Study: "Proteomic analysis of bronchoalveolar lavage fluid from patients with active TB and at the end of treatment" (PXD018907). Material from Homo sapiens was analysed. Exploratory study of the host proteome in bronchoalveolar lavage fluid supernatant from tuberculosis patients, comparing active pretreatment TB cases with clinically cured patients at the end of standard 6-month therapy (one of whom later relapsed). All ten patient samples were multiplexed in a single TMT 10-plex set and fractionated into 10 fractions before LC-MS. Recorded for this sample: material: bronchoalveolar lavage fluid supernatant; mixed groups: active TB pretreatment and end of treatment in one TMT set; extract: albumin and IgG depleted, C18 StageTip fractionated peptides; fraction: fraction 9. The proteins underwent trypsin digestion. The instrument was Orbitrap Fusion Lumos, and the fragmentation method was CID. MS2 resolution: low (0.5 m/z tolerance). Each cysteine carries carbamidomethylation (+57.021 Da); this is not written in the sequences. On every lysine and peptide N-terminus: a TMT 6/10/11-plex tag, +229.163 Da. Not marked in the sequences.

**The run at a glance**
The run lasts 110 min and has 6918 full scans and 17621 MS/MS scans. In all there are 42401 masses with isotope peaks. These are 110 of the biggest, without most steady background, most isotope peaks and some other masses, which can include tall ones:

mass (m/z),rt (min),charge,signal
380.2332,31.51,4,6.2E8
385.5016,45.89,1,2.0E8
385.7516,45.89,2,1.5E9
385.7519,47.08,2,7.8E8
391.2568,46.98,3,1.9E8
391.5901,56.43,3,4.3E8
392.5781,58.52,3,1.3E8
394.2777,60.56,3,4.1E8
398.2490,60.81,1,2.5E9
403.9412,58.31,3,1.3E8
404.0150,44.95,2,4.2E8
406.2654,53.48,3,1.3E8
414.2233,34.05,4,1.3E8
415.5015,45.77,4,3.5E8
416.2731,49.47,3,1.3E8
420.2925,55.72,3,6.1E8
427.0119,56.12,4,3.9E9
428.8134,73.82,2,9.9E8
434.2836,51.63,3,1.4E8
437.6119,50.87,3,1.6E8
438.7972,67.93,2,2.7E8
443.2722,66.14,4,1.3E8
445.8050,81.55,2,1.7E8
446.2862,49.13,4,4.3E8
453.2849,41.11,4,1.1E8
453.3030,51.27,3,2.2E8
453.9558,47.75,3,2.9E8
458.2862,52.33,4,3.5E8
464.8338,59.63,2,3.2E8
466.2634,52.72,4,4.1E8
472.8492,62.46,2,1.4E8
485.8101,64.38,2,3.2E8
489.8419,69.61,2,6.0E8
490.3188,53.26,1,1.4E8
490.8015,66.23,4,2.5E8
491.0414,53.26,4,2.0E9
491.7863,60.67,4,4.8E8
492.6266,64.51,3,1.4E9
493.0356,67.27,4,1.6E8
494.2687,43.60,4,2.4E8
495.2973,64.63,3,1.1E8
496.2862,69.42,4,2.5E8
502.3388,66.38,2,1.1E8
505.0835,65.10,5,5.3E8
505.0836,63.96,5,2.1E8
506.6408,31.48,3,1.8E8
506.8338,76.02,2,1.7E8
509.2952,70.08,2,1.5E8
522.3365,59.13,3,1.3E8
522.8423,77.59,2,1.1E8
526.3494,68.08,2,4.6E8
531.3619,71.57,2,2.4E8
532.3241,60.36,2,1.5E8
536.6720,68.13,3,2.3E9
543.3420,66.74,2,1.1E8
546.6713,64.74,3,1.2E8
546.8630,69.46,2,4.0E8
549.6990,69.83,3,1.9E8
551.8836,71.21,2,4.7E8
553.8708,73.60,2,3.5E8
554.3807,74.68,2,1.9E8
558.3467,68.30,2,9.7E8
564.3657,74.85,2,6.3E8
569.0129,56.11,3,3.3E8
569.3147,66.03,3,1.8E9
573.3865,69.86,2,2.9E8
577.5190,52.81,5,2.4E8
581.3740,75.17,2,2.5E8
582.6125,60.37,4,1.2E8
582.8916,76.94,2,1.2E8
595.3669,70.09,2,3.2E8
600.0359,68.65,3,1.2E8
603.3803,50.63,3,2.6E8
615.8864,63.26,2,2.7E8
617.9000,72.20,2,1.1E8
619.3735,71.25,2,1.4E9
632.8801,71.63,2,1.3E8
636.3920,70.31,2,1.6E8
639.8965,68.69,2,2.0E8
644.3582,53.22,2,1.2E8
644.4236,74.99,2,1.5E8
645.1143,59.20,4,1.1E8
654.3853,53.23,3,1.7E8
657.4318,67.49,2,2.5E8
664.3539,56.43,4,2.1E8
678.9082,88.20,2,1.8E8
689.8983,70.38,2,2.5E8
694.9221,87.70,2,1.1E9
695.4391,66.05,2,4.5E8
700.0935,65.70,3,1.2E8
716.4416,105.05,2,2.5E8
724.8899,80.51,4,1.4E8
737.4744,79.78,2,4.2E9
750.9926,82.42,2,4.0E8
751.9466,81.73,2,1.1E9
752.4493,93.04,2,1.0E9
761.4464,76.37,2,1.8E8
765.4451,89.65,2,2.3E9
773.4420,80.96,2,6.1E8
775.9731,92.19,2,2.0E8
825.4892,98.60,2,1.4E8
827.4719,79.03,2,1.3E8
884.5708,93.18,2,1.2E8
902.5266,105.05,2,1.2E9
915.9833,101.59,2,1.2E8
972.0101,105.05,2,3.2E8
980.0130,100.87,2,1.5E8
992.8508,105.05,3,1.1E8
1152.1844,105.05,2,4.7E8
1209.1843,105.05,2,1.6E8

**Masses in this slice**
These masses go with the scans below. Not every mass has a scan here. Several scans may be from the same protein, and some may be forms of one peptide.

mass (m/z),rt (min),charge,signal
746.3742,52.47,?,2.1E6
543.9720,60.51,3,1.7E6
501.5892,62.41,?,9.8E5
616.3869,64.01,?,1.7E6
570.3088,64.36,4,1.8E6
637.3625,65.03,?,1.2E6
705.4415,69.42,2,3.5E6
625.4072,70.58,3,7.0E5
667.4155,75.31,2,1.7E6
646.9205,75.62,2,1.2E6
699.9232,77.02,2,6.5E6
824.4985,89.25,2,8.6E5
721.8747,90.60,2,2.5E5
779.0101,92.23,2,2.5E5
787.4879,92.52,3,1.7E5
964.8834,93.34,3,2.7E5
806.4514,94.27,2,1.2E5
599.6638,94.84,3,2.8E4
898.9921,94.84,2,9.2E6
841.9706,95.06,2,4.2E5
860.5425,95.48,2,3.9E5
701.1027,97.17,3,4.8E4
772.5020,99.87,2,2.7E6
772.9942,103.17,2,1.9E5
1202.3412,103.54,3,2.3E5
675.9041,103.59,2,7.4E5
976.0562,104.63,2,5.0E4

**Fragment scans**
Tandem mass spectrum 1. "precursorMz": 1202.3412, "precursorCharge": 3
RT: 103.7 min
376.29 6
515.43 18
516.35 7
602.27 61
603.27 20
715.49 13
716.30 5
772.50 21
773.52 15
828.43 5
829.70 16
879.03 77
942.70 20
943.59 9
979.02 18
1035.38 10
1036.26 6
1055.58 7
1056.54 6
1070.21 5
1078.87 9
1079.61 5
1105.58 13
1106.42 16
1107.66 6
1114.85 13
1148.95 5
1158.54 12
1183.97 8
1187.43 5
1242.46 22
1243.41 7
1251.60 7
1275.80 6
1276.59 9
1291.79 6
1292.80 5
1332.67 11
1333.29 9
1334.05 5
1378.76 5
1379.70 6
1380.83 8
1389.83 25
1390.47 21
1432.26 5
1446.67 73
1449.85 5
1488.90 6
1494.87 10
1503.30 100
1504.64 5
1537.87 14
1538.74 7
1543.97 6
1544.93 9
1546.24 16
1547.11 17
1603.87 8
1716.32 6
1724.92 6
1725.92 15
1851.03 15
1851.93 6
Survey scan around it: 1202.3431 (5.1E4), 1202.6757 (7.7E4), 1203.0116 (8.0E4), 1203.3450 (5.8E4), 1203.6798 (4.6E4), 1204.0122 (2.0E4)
Leading candidate: AVDQSVLLMKPDAELSASSVYNLLPEK
Match confidence: almost certain
Source protein: Alpha-2-macroglobulin (A2M, P01023)
Peaks accounted for: 376.29 y1, 602.27 y3, 715.49 y4, 1291.79 y9, 1378.76 y10, 1449.85 y11, 1275.80 y19++, 1546.24 y24++, 1603.87 y25++, 515.43 b3, 829.70 b6, 1055.58 b8, 1543.97 b10, 772.50 b10++, 979.02 b14++, 1035.38 b15++, 1078.87 b16++, 1148.95 b18-H2O++, 942.70 y6 or b7, 1105.58 y7 or b17-H2O++, 1332.67 y20++ or b21++, 516.35 b3 M+1, 603.27 y3 M+1, 716.30 y4 M+1, 1056.54 b8 M+1, 1292.80 y9 M+1

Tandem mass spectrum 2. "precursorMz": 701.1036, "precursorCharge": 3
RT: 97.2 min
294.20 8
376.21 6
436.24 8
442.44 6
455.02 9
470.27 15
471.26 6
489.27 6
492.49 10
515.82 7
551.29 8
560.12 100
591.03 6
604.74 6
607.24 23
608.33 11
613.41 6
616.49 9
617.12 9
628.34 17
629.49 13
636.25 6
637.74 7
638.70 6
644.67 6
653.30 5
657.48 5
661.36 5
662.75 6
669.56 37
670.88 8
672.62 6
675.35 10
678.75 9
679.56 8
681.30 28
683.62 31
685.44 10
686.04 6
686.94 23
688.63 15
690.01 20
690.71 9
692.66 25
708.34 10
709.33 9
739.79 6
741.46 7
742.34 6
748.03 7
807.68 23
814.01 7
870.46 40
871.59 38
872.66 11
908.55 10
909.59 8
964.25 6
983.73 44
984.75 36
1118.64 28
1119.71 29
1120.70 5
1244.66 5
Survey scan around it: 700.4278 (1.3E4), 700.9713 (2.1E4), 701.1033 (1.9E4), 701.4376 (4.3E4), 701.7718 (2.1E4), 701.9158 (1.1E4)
Leading candidate: TIALLEIPLTVTHPVVR
Match confidence: almost certain
Source protein: Alpha-2-macroglobulin (A2M, P01023)
Peaks accounted for: 470.27 y4, 607.24 y5, 708.34 y6, 908.55 y8, 455.02 y8++, 1118.64 y10, 560.12 y10++, 616.49 y11++, 681.30 y12++, 628.34 b4, 741.46 b5, 870.46 b6, 983.73 b7, 748.03 b12++, 964.25 b16++, 688.63 b11-H2O++, 807.68 b13-H2O++ or y7, 471.26 y4 M+1, 608.33 y5 M+1, 984.75 b7 M+1

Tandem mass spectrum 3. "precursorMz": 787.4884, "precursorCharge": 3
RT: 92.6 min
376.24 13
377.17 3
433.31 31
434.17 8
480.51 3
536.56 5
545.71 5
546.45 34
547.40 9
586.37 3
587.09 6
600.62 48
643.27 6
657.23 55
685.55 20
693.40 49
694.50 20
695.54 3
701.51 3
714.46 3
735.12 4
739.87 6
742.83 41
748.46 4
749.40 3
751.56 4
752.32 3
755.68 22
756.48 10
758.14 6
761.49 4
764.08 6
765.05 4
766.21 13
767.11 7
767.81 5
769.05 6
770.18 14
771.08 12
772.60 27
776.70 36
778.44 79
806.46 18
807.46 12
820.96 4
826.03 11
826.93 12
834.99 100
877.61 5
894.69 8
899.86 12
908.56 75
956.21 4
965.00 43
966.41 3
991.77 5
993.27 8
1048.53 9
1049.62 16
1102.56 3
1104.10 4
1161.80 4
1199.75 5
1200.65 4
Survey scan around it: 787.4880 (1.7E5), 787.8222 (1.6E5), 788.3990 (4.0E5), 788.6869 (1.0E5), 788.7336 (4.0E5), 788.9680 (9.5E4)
Leading candidate: KELELQIGNALFIGK
Match confidence: almost certain
Source protein: Thyroxine-binding globulin (SERPINA7, P05543)
Peaks accounted for: 376.24 y1, 433.31 y2, 546.45 y3, 693.40 y4, 806.46 y5, 877.61 y6, 1048.53 y8, 1161.80 y9, 766.21 y12++, 1199.75 b6, 600.62 b6++, 657.23 b7++, 685.55 b8++, 742.83 b9++, 778.44 b10++, 834.99 b11++, 965.00 b13++, 993.27 b14++, 377.17 y1 M+1, 434.17 y2 M+1, 547.40 y3 M+1, 694.50 y4 M+1, 807.46 y5 M+1, 1200.65 b6 M+1

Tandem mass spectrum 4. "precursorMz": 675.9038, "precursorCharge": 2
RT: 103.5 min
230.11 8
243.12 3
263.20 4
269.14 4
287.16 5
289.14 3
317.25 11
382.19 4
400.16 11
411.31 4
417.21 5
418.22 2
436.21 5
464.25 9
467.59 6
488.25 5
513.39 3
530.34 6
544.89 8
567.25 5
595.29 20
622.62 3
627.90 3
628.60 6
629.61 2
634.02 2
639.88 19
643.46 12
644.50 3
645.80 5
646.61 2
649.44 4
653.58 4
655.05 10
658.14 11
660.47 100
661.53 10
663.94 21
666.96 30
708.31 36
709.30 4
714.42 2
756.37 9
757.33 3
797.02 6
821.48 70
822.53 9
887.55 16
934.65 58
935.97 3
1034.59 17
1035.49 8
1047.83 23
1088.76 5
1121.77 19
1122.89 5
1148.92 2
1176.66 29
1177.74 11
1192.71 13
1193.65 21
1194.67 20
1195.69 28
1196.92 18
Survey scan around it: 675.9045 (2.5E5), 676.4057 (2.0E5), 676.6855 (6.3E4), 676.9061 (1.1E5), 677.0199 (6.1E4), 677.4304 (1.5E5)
Leading candidate: SFMLLILER
Match confidence: almost certain
Source protein: Thyroxine-binding globulin (SERPINA7, P05543)
Peaks accounted for: 417.21 y3, 530.34 y4, 643.46 y5, 756.37 y6, 887.55 y7, 1034.59 y8, 317.25 b1, 464.25 b2, 595.29 b3, 708.31 b4, 821.48 b5, 934.65 b6, 1176.66 b8, 287.16 y2-NH3, 400.16 y3-NH3, 513.39 y4-NH3, 289.14 a1, 436.21 a2, 567.25 a3, 666.96 p-H2O++, 644.50 y5 M+1, 709.30 b4 M+1, 757.33 y6 M+1, 822.53 b5 M+1, 1035.49 y8 M+1, 1177.74 b8 M+1

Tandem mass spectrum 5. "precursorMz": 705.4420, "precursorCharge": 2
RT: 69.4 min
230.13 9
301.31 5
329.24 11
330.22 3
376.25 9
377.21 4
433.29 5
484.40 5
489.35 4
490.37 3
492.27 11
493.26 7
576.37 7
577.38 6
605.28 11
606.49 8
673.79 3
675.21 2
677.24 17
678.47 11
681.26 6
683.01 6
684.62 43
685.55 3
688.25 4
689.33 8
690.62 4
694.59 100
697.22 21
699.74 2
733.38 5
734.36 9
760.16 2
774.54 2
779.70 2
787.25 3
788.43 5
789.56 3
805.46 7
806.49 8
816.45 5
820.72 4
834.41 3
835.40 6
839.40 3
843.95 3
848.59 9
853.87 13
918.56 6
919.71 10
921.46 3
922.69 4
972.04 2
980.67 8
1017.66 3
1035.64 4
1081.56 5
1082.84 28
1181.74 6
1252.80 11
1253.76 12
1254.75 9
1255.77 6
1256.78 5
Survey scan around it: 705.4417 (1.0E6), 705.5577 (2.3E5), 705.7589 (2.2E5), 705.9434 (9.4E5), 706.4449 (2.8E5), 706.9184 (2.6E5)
Leading candidate: VYLQTSLK
Match confidence: almost certain
Source protein: Alpha-2-macroglobulin (A2M, P01023)
Peaks accounted for: 376.25 y1, 489.35 y2, 576.37 y3, 677.24 y4, 805.46 y5, 918.56 y6, 1081.56 y7, 329.24 b1, 492.27 b2, 605.28 b3, 733.38 b4, 834.41 b5, 921.46 b6, 788.43 y5-NH3, 816.45 b5-H2O, 301.31 a1, 806.49 a5, 697.22 p-NH3++

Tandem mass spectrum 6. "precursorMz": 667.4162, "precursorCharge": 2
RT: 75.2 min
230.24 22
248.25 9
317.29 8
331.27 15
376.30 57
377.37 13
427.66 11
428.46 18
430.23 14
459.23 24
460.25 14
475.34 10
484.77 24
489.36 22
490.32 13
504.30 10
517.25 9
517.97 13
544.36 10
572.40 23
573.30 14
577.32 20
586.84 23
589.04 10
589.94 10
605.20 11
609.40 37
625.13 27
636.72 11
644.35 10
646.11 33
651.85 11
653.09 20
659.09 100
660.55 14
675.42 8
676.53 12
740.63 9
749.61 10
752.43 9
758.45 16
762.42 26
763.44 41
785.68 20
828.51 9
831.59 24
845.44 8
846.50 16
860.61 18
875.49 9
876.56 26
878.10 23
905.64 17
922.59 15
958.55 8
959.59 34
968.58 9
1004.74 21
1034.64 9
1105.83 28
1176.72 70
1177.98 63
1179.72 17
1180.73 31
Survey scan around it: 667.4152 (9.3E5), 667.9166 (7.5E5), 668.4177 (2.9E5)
Leading candidate: TQLSWLK
Match confidence: almost certain
Source protein: Tartrate-resistant acid phosphatase type 5 (ACP5, P13686)
Peaks accounted for: 376.30 y1, 489.36 y2, 675.42 y3, 762.42 y4, 875.49 y5, 331.27 b1, 459.23 b2, 572.40 b3, 845.44 b5, 958.55 b6, 828.51 b5-NH3, 544.36 a3, 377.37 y1 M+1

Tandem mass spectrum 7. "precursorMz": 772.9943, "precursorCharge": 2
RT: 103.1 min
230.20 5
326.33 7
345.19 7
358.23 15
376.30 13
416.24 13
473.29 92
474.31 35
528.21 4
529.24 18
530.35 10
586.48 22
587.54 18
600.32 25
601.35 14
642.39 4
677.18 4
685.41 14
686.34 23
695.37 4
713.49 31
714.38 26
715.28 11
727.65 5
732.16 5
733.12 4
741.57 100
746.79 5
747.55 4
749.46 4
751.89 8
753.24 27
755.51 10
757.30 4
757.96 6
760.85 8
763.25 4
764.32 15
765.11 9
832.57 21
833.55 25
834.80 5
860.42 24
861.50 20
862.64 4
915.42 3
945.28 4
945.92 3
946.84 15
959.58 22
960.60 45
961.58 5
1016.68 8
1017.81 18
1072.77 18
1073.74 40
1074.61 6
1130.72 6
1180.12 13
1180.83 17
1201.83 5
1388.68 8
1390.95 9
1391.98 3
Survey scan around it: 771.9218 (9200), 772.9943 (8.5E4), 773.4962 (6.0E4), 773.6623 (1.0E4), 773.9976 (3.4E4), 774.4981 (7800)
Leading candidate: N[Deamidated]ALALFVLPK
Match confidence: almost certain
Source protein: Thyroxine-binding globulin (SERPINA7, P05543)
Peaks accounted for: 376.30 y1, 473.29 y2, 586.48 y3, 685.41 y4, 832.57 y5, 1016.68 y7, 345.19 b1, 416.24 b2, 529.24 b3, 600.32 b4, 713.49 b5, 860.42 b6, 959.58 b7, 1072.77 b8, 358.23 y1-H2O, 695.37 b5-H2O, 764.32 p-H2O++, 474.31 y2 M+1

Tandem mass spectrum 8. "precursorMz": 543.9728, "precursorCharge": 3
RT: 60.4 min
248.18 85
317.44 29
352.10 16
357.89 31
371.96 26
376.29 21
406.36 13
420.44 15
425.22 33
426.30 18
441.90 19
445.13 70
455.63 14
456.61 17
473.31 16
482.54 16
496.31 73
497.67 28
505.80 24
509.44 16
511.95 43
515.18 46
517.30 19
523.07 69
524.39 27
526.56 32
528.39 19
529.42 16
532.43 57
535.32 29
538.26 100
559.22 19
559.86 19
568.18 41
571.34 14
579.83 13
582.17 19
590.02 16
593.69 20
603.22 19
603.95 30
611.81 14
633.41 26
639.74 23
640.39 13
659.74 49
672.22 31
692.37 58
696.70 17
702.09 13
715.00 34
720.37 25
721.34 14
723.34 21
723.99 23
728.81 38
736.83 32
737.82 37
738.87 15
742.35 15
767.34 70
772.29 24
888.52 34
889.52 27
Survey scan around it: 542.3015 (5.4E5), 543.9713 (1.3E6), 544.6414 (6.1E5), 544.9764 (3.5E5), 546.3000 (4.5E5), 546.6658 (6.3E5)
Leading candidate: PSQSLPASHAHLR
Match confidence: almost certain
Source protein: Alpha-2-macroglobulin (A2M, P01023)
Peaks accounted for: 425.22 y3, 496.31 y4, 633.41 y5, 720.37 y6, 888.52 y8, 445.13 y8++, 742.35 b5, 420.44 b6++, 568.18 b9++, 672.22 b11++, 728.81 b12++, 524.39 b3-H2O, 538.26 p-H2O+++, 721.34 y6 M+1

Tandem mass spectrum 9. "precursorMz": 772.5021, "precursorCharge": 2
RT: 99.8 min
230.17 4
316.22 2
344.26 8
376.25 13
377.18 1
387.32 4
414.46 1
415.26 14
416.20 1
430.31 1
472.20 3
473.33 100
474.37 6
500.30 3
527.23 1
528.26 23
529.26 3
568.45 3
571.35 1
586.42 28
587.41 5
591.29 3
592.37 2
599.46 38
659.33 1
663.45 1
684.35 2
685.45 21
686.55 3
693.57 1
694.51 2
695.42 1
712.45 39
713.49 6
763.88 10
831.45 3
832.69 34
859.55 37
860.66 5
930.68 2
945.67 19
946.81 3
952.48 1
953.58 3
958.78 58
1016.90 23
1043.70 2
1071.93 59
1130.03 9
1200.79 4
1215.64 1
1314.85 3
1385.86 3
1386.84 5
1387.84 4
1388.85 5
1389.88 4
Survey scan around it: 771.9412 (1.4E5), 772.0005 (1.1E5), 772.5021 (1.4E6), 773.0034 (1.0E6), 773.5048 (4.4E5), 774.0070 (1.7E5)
Against scan 7, the neutral mass is about 0.98 Da lighter. Recurring here: that scan's y1, y2, y3, y4, y5 and y7.
Leading candidate: NALALFVLPK
Match confidence: almost certain
Source protein: Thyroxine-binding globulin (SERPINA7, P05543)
Peaks accounted for: 376.25 y1, 473.33 y2, 586.42 y3, 685.45 y4, 832.69 y5, 945.67 y6, 1016.90 y7, 1130.03 y8, 1200.79 y9, 344.26 b1, 415.26 b2, 528.26 b3, 599.46 b4, 712.45 b5, 859.55 b6, 958.78 b7, 1071.93 b8, 568.45 y3-H2O, 694.51 b5-H2O, 387.32 a2, 500.30 a3, 377.18 y1 M+1, 416.20 b2 M+1, 474.37 y2 M+1, 529.26 b3 M+1, 587.41 y3 M+1, 686.55 y4 M+1, 713.49 b5 M+1, 860.66 b6 M+1, 946.81 y6 M+1

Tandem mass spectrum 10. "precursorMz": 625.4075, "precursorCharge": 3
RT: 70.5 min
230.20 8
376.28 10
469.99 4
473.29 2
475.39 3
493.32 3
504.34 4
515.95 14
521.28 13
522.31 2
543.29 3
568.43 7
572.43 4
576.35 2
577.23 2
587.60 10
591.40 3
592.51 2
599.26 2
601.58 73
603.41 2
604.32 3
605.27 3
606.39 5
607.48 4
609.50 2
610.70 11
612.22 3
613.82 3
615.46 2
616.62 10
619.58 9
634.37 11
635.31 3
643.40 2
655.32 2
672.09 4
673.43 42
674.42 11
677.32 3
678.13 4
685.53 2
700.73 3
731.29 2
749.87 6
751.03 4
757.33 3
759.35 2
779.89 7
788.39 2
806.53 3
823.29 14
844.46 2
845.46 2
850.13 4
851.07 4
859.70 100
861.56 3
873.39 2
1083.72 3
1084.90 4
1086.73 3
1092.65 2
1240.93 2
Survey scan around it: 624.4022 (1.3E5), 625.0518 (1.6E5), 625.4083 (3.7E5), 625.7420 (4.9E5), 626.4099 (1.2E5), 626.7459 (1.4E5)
Leading candidate: SGFIPLKPTVK
Match confidence: almost certain
Source protein: Alpha-2-macroglobulin (A2M, P01023) (or a close relative)
Peaks accounted for: 376.28 y1, 475.39 y2, 576.35 y3, 673.43 y4, 515.95 y5++, 572.43 y6++, 1240.93 y7, 521.28 b3, 634.37 b4, 731.29 b5, 844.46 b6, 601.58 b7++, 493.32 a3, 619.58 p-H2O+++, 522.31 b3 M+1, 635.31 b4 M+1, 674.42 y4 M+1

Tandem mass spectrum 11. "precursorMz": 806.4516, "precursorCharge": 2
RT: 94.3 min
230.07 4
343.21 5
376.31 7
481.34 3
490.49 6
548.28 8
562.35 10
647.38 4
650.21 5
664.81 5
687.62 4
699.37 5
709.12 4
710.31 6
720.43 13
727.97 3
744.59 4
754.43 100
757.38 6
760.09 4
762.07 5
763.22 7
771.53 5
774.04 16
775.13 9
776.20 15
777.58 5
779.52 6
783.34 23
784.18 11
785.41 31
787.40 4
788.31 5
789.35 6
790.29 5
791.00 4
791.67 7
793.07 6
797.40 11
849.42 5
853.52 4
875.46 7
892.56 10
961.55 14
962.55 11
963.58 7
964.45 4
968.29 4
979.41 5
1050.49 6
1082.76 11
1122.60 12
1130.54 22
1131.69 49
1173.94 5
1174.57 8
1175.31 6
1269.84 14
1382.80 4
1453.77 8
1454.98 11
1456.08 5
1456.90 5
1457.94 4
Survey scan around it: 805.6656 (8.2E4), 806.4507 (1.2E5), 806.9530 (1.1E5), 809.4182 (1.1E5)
Leading candidate: LFCLESAWK
Match confidence: almost certain
Source protein: Alpha-2-macroglobulin (A2M, P01023)
Peaks accounted for: 376.31 y1, 562.35 y2, 720.43 y4, 849.42 y5, 962.55 y6, 1122.60 y7, 1269.84 y8, 343.21 b1, 650.21 b3, 892.56 b5, 979.41 b6, 1050.49 b7, 961.55 b6-H2O, 797.40 p-H2O++, 963.58 y6 M+1

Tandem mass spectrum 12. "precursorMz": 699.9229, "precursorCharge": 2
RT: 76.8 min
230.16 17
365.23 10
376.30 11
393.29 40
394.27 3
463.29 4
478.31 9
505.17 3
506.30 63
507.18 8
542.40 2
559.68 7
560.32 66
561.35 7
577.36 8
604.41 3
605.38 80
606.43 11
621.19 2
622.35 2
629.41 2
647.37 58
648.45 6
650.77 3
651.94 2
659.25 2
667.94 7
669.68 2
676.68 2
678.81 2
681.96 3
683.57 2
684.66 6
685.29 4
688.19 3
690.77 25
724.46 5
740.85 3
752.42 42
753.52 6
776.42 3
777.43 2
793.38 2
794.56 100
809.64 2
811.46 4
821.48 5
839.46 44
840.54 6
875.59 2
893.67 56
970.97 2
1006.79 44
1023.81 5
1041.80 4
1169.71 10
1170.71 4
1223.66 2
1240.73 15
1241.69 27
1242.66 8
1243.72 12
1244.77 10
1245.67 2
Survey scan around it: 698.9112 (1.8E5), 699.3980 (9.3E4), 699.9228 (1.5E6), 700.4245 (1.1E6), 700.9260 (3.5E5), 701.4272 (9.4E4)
Leading candidate: YLVFSPSK
Match confidence: almost certain
Source protein: Alpha-2-macroglobulin (A2M, P01023)
Peaks accounted for: 376.30 y1, 463.29 y2, 560.32 y3, 647.37 y4, 794.56 y5, 893.67 y6, 1006.79 y7, 393.29 b1, 506.30 b2, 605.38 b3, 752.42 b4, 839.46 b5, 629.41 y4-H2O, 776.42 y5-H2O, 821.48 b5-H2O, 365.23 a1, 478.31 a2, 577.36 a3, 724.46 a4, 811.46 a5, 690.77 p-H2O++, 394.27 b1 M+1, 507.18 b2 M+1, 561.35 y3 M+1, 606.43 b3 M+1, 648.45 y4 M+1, 753.52 b4 M+1, 840.54 b5 M+1

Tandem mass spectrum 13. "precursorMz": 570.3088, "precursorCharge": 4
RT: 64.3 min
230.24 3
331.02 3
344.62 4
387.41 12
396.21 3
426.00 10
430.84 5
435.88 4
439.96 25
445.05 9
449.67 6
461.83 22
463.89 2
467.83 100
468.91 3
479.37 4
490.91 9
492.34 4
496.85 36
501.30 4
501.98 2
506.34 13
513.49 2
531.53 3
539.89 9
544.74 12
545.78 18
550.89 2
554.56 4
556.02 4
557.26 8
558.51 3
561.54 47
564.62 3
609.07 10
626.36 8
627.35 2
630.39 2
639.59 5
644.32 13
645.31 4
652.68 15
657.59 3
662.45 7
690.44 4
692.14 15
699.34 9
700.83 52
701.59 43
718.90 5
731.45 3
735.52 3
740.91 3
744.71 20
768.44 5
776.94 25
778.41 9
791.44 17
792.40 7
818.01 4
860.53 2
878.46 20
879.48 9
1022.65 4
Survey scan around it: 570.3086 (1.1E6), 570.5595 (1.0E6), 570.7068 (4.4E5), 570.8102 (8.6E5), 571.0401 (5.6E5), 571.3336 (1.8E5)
Leading candidate: VDLSFSPSQSLPASHAHLR
Match confidence: almost certain
Source protein: Alpha-2-macroglobulin (A2M, P01023)
Peaks accounted for: 445.05 y8++, 501.30 y9++, 544.74 y10++, 609.07 y11++, 652.68 y12++, 700.83 y13++, 467.83 y13+++, 496.85 y14+++, 818.01 y15++, 545.78 y15+++, 557.26 b3, 644.32 b4, 878.46 b6, 439.96 b6++, 626.36 b4-H2O, 860.53 b6-H2O, 744.71 y14++ or b12++, 791.44 y7 or b5, 627.35 b4-H2O M+1, 645.31 b4 M+1, 879.48 b6 M+1

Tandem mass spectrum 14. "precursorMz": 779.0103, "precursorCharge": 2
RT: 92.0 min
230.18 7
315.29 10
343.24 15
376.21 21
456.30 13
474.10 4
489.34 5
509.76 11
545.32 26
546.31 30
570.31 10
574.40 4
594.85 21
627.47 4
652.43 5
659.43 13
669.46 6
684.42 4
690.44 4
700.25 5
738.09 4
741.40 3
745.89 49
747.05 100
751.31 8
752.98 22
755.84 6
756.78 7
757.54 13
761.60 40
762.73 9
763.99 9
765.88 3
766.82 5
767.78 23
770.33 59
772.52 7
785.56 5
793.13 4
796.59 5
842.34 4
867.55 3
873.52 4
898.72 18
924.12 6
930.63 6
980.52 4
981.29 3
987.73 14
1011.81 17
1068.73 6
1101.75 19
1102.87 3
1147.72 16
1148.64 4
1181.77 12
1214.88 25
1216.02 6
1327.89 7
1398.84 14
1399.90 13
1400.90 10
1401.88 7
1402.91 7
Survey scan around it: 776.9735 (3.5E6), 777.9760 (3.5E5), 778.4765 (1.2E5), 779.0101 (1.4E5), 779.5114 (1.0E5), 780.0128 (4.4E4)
Leading candidate: ILNGGTLLGLK
Match confidence: almost certain
Source protein: Alpha-2-macroglobulin (A2M, P01023)
Peaks accounted for: 376.21 y1, 489.34 y2, 546.31 y3, 659.43 y4, 772.52 y5, 873.52 y6, 930.63 y7, 987.73 y8, 1101.75 y9, 1214.88 y10, 343.24 b1, 456.30 b2, 570.31 b3, 627.47 b4, 684.42 b5, 785.56 b6, 898.72 b7, 1011.81 b8, 1068.73 b9, 1181.77 b10, 315.29 a1, 757.54 a6, 770.33 p-H2O++, 1102.87 y9 M+1, 1216.02 y10 M+1

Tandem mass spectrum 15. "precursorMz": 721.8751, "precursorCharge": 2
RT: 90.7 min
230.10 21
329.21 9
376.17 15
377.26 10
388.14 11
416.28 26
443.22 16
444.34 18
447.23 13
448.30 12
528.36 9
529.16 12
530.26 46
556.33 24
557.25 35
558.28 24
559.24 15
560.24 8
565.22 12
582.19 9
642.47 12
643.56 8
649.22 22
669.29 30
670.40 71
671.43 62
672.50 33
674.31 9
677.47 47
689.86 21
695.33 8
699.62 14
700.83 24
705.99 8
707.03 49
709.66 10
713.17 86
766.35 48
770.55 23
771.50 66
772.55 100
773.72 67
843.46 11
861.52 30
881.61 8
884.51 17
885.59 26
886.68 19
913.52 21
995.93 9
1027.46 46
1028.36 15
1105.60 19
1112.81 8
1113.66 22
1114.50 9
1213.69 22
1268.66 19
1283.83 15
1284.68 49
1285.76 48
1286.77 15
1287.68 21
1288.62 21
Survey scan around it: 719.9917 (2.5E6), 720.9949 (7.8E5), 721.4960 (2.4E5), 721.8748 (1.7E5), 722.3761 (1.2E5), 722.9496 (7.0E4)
Leading candidate: WNFPSPFYR
Match confidence: almost certain
Source protein: Tartrate-resistant acid phosphatase type 5 (ACP5, P13686)
Peaks accounted for: 582.19 y4, 669.29 y5, 766.35 y6, 913.52 y7, 1027.46 y8, 416.28 b1, 530.26 b2, 677.47 b3, 861.52 b5, 1105.60 b7, 1268.66 b8, 565.22 y4-NH3, 843.46 b5-H2O, 388.14 a1, 713.17 p-H2O++, 1028.36 y8 M+1

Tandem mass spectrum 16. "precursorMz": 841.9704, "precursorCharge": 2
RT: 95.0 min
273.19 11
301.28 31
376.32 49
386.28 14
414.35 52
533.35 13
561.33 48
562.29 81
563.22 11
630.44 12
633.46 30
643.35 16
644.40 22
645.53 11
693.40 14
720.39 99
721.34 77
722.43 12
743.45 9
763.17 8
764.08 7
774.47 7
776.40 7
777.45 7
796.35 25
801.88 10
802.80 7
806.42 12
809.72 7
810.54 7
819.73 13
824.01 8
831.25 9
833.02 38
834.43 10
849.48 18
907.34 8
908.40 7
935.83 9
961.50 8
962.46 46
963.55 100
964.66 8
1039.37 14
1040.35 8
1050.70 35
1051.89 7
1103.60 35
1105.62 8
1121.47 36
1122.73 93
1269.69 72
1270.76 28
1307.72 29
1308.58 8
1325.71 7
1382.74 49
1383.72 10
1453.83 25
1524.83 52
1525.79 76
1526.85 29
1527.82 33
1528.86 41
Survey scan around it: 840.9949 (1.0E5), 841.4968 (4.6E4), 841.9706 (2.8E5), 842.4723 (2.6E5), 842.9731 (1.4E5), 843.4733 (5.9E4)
Relative to scan 11, this peptide measures about 71.04 Da heavier. Recurring here: scan 11's y1, y2, y4, y5, y6, y7 and y8. Moved by the same mass: that scan's b1 to 414.35 (b2 here), b5 to 963.55 (b6 here), b6 to 1050.70 (b7 here), b7 to 1121.47 (b8 here).
Leading candidate: ALFCLESAWK
Match confidence: almost certain
Source protein: Alpha-2-macroglobulin (A2M, P01023)
Peaks accounted for: 376.32 y1, 562.29 y2, 633.46 y3, 720.39 y4, 849.48 y5, 962.46 y6, 1122.73 y7, 1269.69 y8, 1382.74 y9, 301.28 b1, 414.35 b2, 561.33 b3, 834.43 b5, 963.55 b6, 1050.70 b7, 1121.47 b8, 1307.72 b9, 1105.62 y7-NH3, 1103.60 b8-H2O, 273.19 a1, 386.28 a2, 533.35 a3, 693.40 a4, 833.02 p-H2O++, 563.22 y2 M+1, 964.66 b6 M+1, 1051.89 b7 M+1, 1270.76 y8 M+1, 1308.58 b9 M+1, 1383.72 y9 M+1

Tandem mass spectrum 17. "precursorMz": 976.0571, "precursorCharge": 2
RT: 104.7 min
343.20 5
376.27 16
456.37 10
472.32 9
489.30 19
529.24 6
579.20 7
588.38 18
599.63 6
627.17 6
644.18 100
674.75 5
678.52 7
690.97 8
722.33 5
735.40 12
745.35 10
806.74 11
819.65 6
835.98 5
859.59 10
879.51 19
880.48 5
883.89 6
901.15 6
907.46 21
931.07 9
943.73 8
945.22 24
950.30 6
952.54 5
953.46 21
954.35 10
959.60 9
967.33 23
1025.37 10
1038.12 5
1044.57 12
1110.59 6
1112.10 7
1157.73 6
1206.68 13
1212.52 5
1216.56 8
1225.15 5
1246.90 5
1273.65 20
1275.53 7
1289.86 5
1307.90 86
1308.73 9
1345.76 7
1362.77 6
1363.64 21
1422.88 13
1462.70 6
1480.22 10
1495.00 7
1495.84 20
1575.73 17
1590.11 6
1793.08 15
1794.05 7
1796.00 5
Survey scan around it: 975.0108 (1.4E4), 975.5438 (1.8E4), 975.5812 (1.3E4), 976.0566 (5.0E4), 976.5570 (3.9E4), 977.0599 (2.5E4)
Leading candidate: NQGN[Deamidated]TWLTAFVLK
Match confidence: almost certain
Source protein: Alpha-2-macroglobulin (A2M, P01023) (or a close relative)
Peaks accounted for: 376.27 y1, 489.30 y2, 588.38 y3, 735.40 y4, 806.74 y5, 907.46 y6, 1206.68 y8, 1307.90 y9, 1422.88 y10, 472.32 b2, 529.24 b3, 644.18 b4, 745.35 b5, 1044.57 b7, 1216.56 b9, 1363.64 b10, 1575.73 b12, 1289.86 y9-H2O, 627.17 b4-NH3, 1345.76 b10-H2O, 967.33 p-H2O++, 1308.73 y9 M+1

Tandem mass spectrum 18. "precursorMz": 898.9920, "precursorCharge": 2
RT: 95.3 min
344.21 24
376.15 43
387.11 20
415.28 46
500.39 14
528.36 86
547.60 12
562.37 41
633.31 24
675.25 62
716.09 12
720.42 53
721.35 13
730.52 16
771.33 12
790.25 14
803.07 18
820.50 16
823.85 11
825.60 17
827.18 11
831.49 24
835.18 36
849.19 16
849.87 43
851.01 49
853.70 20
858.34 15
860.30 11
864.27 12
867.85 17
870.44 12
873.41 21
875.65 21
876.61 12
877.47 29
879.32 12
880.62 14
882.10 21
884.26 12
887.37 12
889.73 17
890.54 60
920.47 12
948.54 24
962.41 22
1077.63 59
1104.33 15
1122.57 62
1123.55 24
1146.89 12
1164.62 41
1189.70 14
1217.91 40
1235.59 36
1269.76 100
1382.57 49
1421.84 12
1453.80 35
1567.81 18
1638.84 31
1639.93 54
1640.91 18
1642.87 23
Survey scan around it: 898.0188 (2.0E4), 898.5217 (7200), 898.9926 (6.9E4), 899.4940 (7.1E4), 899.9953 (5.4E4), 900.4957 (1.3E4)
Against scan 16, the neutral mass is about 114.04 Da heavier. Recurring here: scan 16's y1, y2, y3, y4, y6, y7, y8 and y9. Moved by the same mass: scan 16's b1 to 415.28 (b2 here), b2 to 528.36 (b3 here), b5 to 948.54 (b6 here), b6 to 1077.63 (b7 here), b7 to 1164.62 (b8 here).
Leading candidate: NALFCLESAWK
Match confidence: almost certain
Source protein: Alpha-2-macroglobulin (A2M, P01023)
Peaks accounted for: 376.15 y1, 562.37 y2, 633.31 y3, 720.42 y4, 962.41 y6, 1122.57 y7, 1269.76 y8, 1382.57 y9, 1453.80 y10, 344.21 b1, 415.28 b2, 528.36 b3, 948.54 b6, 1077.63 b7, 1164.62 b8, 1235.59 b9, 1421.84 b10, 831.49 y5-H2O, 500.39 a3, 721.35 y4 M+1, 1123.55 y7 M+1

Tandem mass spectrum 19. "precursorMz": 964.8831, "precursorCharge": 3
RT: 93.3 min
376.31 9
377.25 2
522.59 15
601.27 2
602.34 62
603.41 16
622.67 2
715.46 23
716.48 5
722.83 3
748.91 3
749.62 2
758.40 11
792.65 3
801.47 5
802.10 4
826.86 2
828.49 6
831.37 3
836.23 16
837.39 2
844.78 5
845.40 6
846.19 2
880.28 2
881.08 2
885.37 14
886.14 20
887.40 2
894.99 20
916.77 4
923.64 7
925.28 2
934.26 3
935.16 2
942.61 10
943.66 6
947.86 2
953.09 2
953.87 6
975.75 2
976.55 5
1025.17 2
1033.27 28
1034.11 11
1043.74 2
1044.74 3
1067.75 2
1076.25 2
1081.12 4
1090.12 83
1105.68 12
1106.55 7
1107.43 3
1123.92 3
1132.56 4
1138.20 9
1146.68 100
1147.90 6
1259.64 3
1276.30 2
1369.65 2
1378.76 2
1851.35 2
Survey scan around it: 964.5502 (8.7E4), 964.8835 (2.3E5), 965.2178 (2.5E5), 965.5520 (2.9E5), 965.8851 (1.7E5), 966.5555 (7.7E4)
Relative to scan 1, the neutral mass is about 712.37 Da lighter. The peaks in common include that scan's y1, y3, y4 and y10.
Leading candidate: LMKPDAELSASSVYNLLPEK
Match confidence: almost certain
Source protein: Alpha-2-macroglobulin (A2M, P01023)
Peaks accounted for: 376.31 y1, 602.34 y3, 715.46 y4, 828.49 y5, 942.61 y6, 1105.68 y7, 1378.76 y10, 1043.74 b5, 522.59 b5++, 758.40 b10++, 894.99 b13++, 1033.27 b15++, 881.08 y14-H2O++, 748.91 b10-H2O++, 792.65 b11-H2O++, 836.23 b12-H2O++, 885.37 b13-H2O++, 377.25 y1 M+1, 603.41 y3 M+1, 943.66 y6 M+1, 1106.55 y7 M+1

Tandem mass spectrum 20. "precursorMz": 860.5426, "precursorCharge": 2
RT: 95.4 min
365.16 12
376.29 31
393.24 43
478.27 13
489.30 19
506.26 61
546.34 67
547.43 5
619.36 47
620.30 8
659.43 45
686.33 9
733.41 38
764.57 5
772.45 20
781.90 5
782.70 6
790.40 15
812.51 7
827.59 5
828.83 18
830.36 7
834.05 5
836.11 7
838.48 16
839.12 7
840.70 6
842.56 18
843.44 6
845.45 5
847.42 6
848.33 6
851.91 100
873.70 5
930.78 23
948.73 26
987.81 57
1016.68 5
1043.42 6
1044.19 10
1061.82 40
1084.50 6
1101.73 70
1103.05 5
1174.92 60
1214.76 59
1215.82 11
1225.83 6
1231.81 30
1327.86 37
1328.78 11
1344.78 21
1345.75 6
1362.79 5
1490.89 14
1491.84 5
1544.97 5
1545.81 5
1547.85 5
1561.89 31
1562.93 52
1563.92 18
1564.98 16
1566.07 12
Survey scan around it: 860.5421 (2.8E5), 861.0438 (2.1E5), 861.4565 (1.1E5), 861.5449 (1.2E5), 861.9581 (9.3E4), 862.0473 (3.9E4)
Relative to scan 14, this peptide measures about 163.06 Da heavier. Shared peaks include that scan's y2, y3, y4, y6, y7, y8, y9 and y10. Moved by the same mass: that scan's b1 to 506.26 (b2 here), b2 to 619.36 (b3 here), b3 to 733.41 (b4 here), b4 to 790.40 (b5 here), b5 to 847.42 (b6 here).
Leading candidate: YILNGGTLLGLK
Match confidence: almost certain
Source protein: Alpha-2-macroglobulin (A2M, P01023)
Peaks accounted for: 376.29 y1, 489.30 y2, 546.34 y3, 659.43 y4, 873.70 y6, 930.78 y7, 987.81 y8, 1101.73 y9, 1214.76 y10, 1327.86 y11, 393.24 b1, 506.26 b2, 619.36 b3, 733.41 b4, 790.40 b5, 847.42 b6, 948.73 b7, 1061.82 b8, 1174.92 b9, 1231.81 b10, 1344.78 b11, 830.36 b6-NH3, 365.16 a1, 478.27 a2, 772.45 y5 or b5-H2O, 851.91 p-H2O++, 547.43 y3 M+1, 620.30 b3 M+1, 1215.82 y10 M+1, 1328.78 y11 M+1, 1345.75 b11 M+1

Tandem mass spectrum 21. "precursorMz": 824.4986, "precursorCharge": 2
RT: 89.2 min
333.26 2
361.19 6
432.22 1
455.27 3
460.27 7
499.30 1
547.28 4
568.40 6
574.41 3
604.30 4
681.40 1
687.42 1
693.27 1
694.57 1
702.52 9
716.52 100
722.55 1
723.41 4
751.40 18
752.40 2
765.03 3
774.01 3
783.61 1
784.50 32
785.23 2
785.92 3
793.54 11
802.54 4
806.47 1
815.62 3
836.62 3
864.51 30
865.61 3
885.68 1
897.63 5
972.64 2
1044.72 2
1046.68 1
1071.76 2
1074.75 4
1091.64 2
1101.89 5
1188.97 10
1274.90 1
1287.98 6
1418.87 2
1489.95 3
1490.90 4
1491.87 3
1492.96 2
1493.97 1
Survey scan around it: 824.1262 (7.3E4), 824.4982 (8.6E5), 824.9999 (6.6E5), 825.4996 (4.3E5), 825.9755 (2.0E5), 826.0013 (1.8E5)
Leading candidate: MVSGFIPLKPT
Match confidence: almost certain
Source protein: Alpha-2-macroglobulin (A2M, P01023) (or a close relative)
Peaks accounted for: 574.41 y3, 784.50 y5, 897.63 y6, 1188.97 y9, 361.19 b1, 460.27 b2, 547.28 b3, 604.30 b4, 751.40 b5, 864.51 b6, 1074.75 b8, 716.52 b9++, 765.03 b10++, 333.26 a1, 723.41 a5, 836.62 a6, 815.62 p-H2O++, 752.40 b5 M+1, 865.61 b6 M+1

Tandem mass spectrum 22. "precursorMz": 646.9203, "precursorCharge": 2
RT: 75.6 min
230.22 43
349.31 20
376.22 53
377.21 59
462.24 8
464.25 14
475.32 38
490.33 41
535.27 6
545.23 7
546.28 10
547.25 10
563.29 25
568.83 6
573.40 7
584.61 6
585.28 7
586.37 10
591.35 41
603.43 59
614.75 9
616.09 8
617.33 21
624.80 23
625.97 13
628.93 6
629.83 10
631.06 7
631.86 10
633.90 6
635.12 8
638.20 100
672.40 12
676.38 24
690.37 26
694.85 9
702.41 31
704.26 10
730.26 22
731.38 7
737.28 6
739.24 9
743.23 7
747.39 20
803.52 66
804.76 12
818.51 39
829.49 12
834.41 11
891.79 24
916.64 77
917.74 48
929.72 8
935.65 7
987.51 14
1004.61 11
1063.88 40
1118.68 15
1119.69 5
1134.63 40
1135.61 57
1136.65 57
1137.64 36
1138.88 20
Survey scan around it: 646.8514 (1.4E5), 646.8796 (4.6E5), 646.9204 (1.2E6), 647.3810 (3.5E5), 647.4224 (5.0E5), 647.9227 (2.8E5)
Leading candidate: FLTVQVK
Match confidence: almost certain
Source protein: Alpha-2-macroglobulin (A2M, P01023)
Peaks accounted for: 376.22 y1, 475.32 y2, 603.43 y3, 702.41 y4, 803.52 y5, 916.64 y6, 377.21 b1, 490.33 b2, 591.35 b3, 690.37 b4, 818.51 b5, 586.37 y3-NH3, 573.40 b3-H2O, 672.40 b4-H2O, 349.31 a1, 462.24 a2, 563.29 a3, 638.20 p-H2O++, 917.74 y6 M+1

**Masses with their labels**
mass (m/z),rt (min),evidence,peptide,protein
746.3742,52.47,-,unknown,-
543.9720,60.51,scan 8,PSQSLPASHAHLR,A2M
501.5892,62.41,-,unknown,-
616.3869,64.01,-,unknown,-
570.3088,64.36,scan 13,VDLSFSPSQSLPASHAHLR,A2M
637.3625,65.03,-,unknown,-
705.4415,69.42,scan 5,VYLQTSLK,A2M
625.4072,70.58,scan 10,SGFIPLKPTVK,A2M (or a close relative)
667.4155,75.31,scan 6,TQLSWLK,ACP5
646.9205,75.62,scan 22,FLTVQVK,A2M
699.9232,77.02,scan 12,YLVFSPSK,A2M
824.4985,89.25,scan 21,MVSGFIPLKPT,A2M (or a close relative)
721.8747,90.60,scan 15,WNFPSPFYR,ACP5
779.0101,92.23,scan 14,ILNGGTLLGLK,A2M
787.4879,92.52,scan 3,KELELQIGNALFIGK,SERPINA7
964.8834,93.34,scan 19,LMKPDAELSASSVYNLLPEK,A2M
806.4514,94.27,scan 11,LFCLESAWK,A2M
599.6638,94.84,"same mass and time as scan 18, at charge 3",NALFCLESAWK,A2M
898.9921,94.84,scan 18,NALFCLESAWK,A2M
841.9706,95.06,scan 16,ALFCLESAWK,A2M
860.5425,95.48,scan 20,YILNGGTLLGLK,A2M
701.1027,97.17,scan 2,TIALLEIPLTVTHPVVR,A2M
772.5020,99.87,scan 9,NALALFVLPK,SERPINA7
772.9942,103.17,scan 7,N[Deamidated]ALALFVLPK,SERPINA7
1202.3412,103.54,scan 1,AVDQSVLLMKPDAELSASSVYNLLPEK,A2M
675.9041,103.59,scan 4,SFMLLILER,SERPINA7
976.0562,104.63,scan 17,NQGN[Deamidated]TWLTAFVLK,A2M (or a close relative)

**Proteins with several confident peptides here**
- Scans 1, 2, 5, 8, 10, 11, 12, 13, 14, 16, 17, 18, 19, 20, 21 and 22: 16 peptides of Alpha-2-macroglobulin (A2M, P01023). These scans cover residues 102-108, 449-456, 480-491, 568-586, 599-625, 1035-1047, 1106-1133, 1322-1329 and 1385-1397 of its 1474 residues. 3 of the peptides could also come from a close relative.
- Scans 3, 4, 7 and 9: 3 peptides of Thyroxine-binding globulin (SERPINA7, P05543). These scans cover residues 124-138, 264-273 and 390-398 of its 415 residues.
- Scans 6 and 15: 2 peptides of Tartrate-resistant acid phosphatase type 5 (ACP5, P13686). These scans cover residues 130-138 and 183-189 of its 325 residues.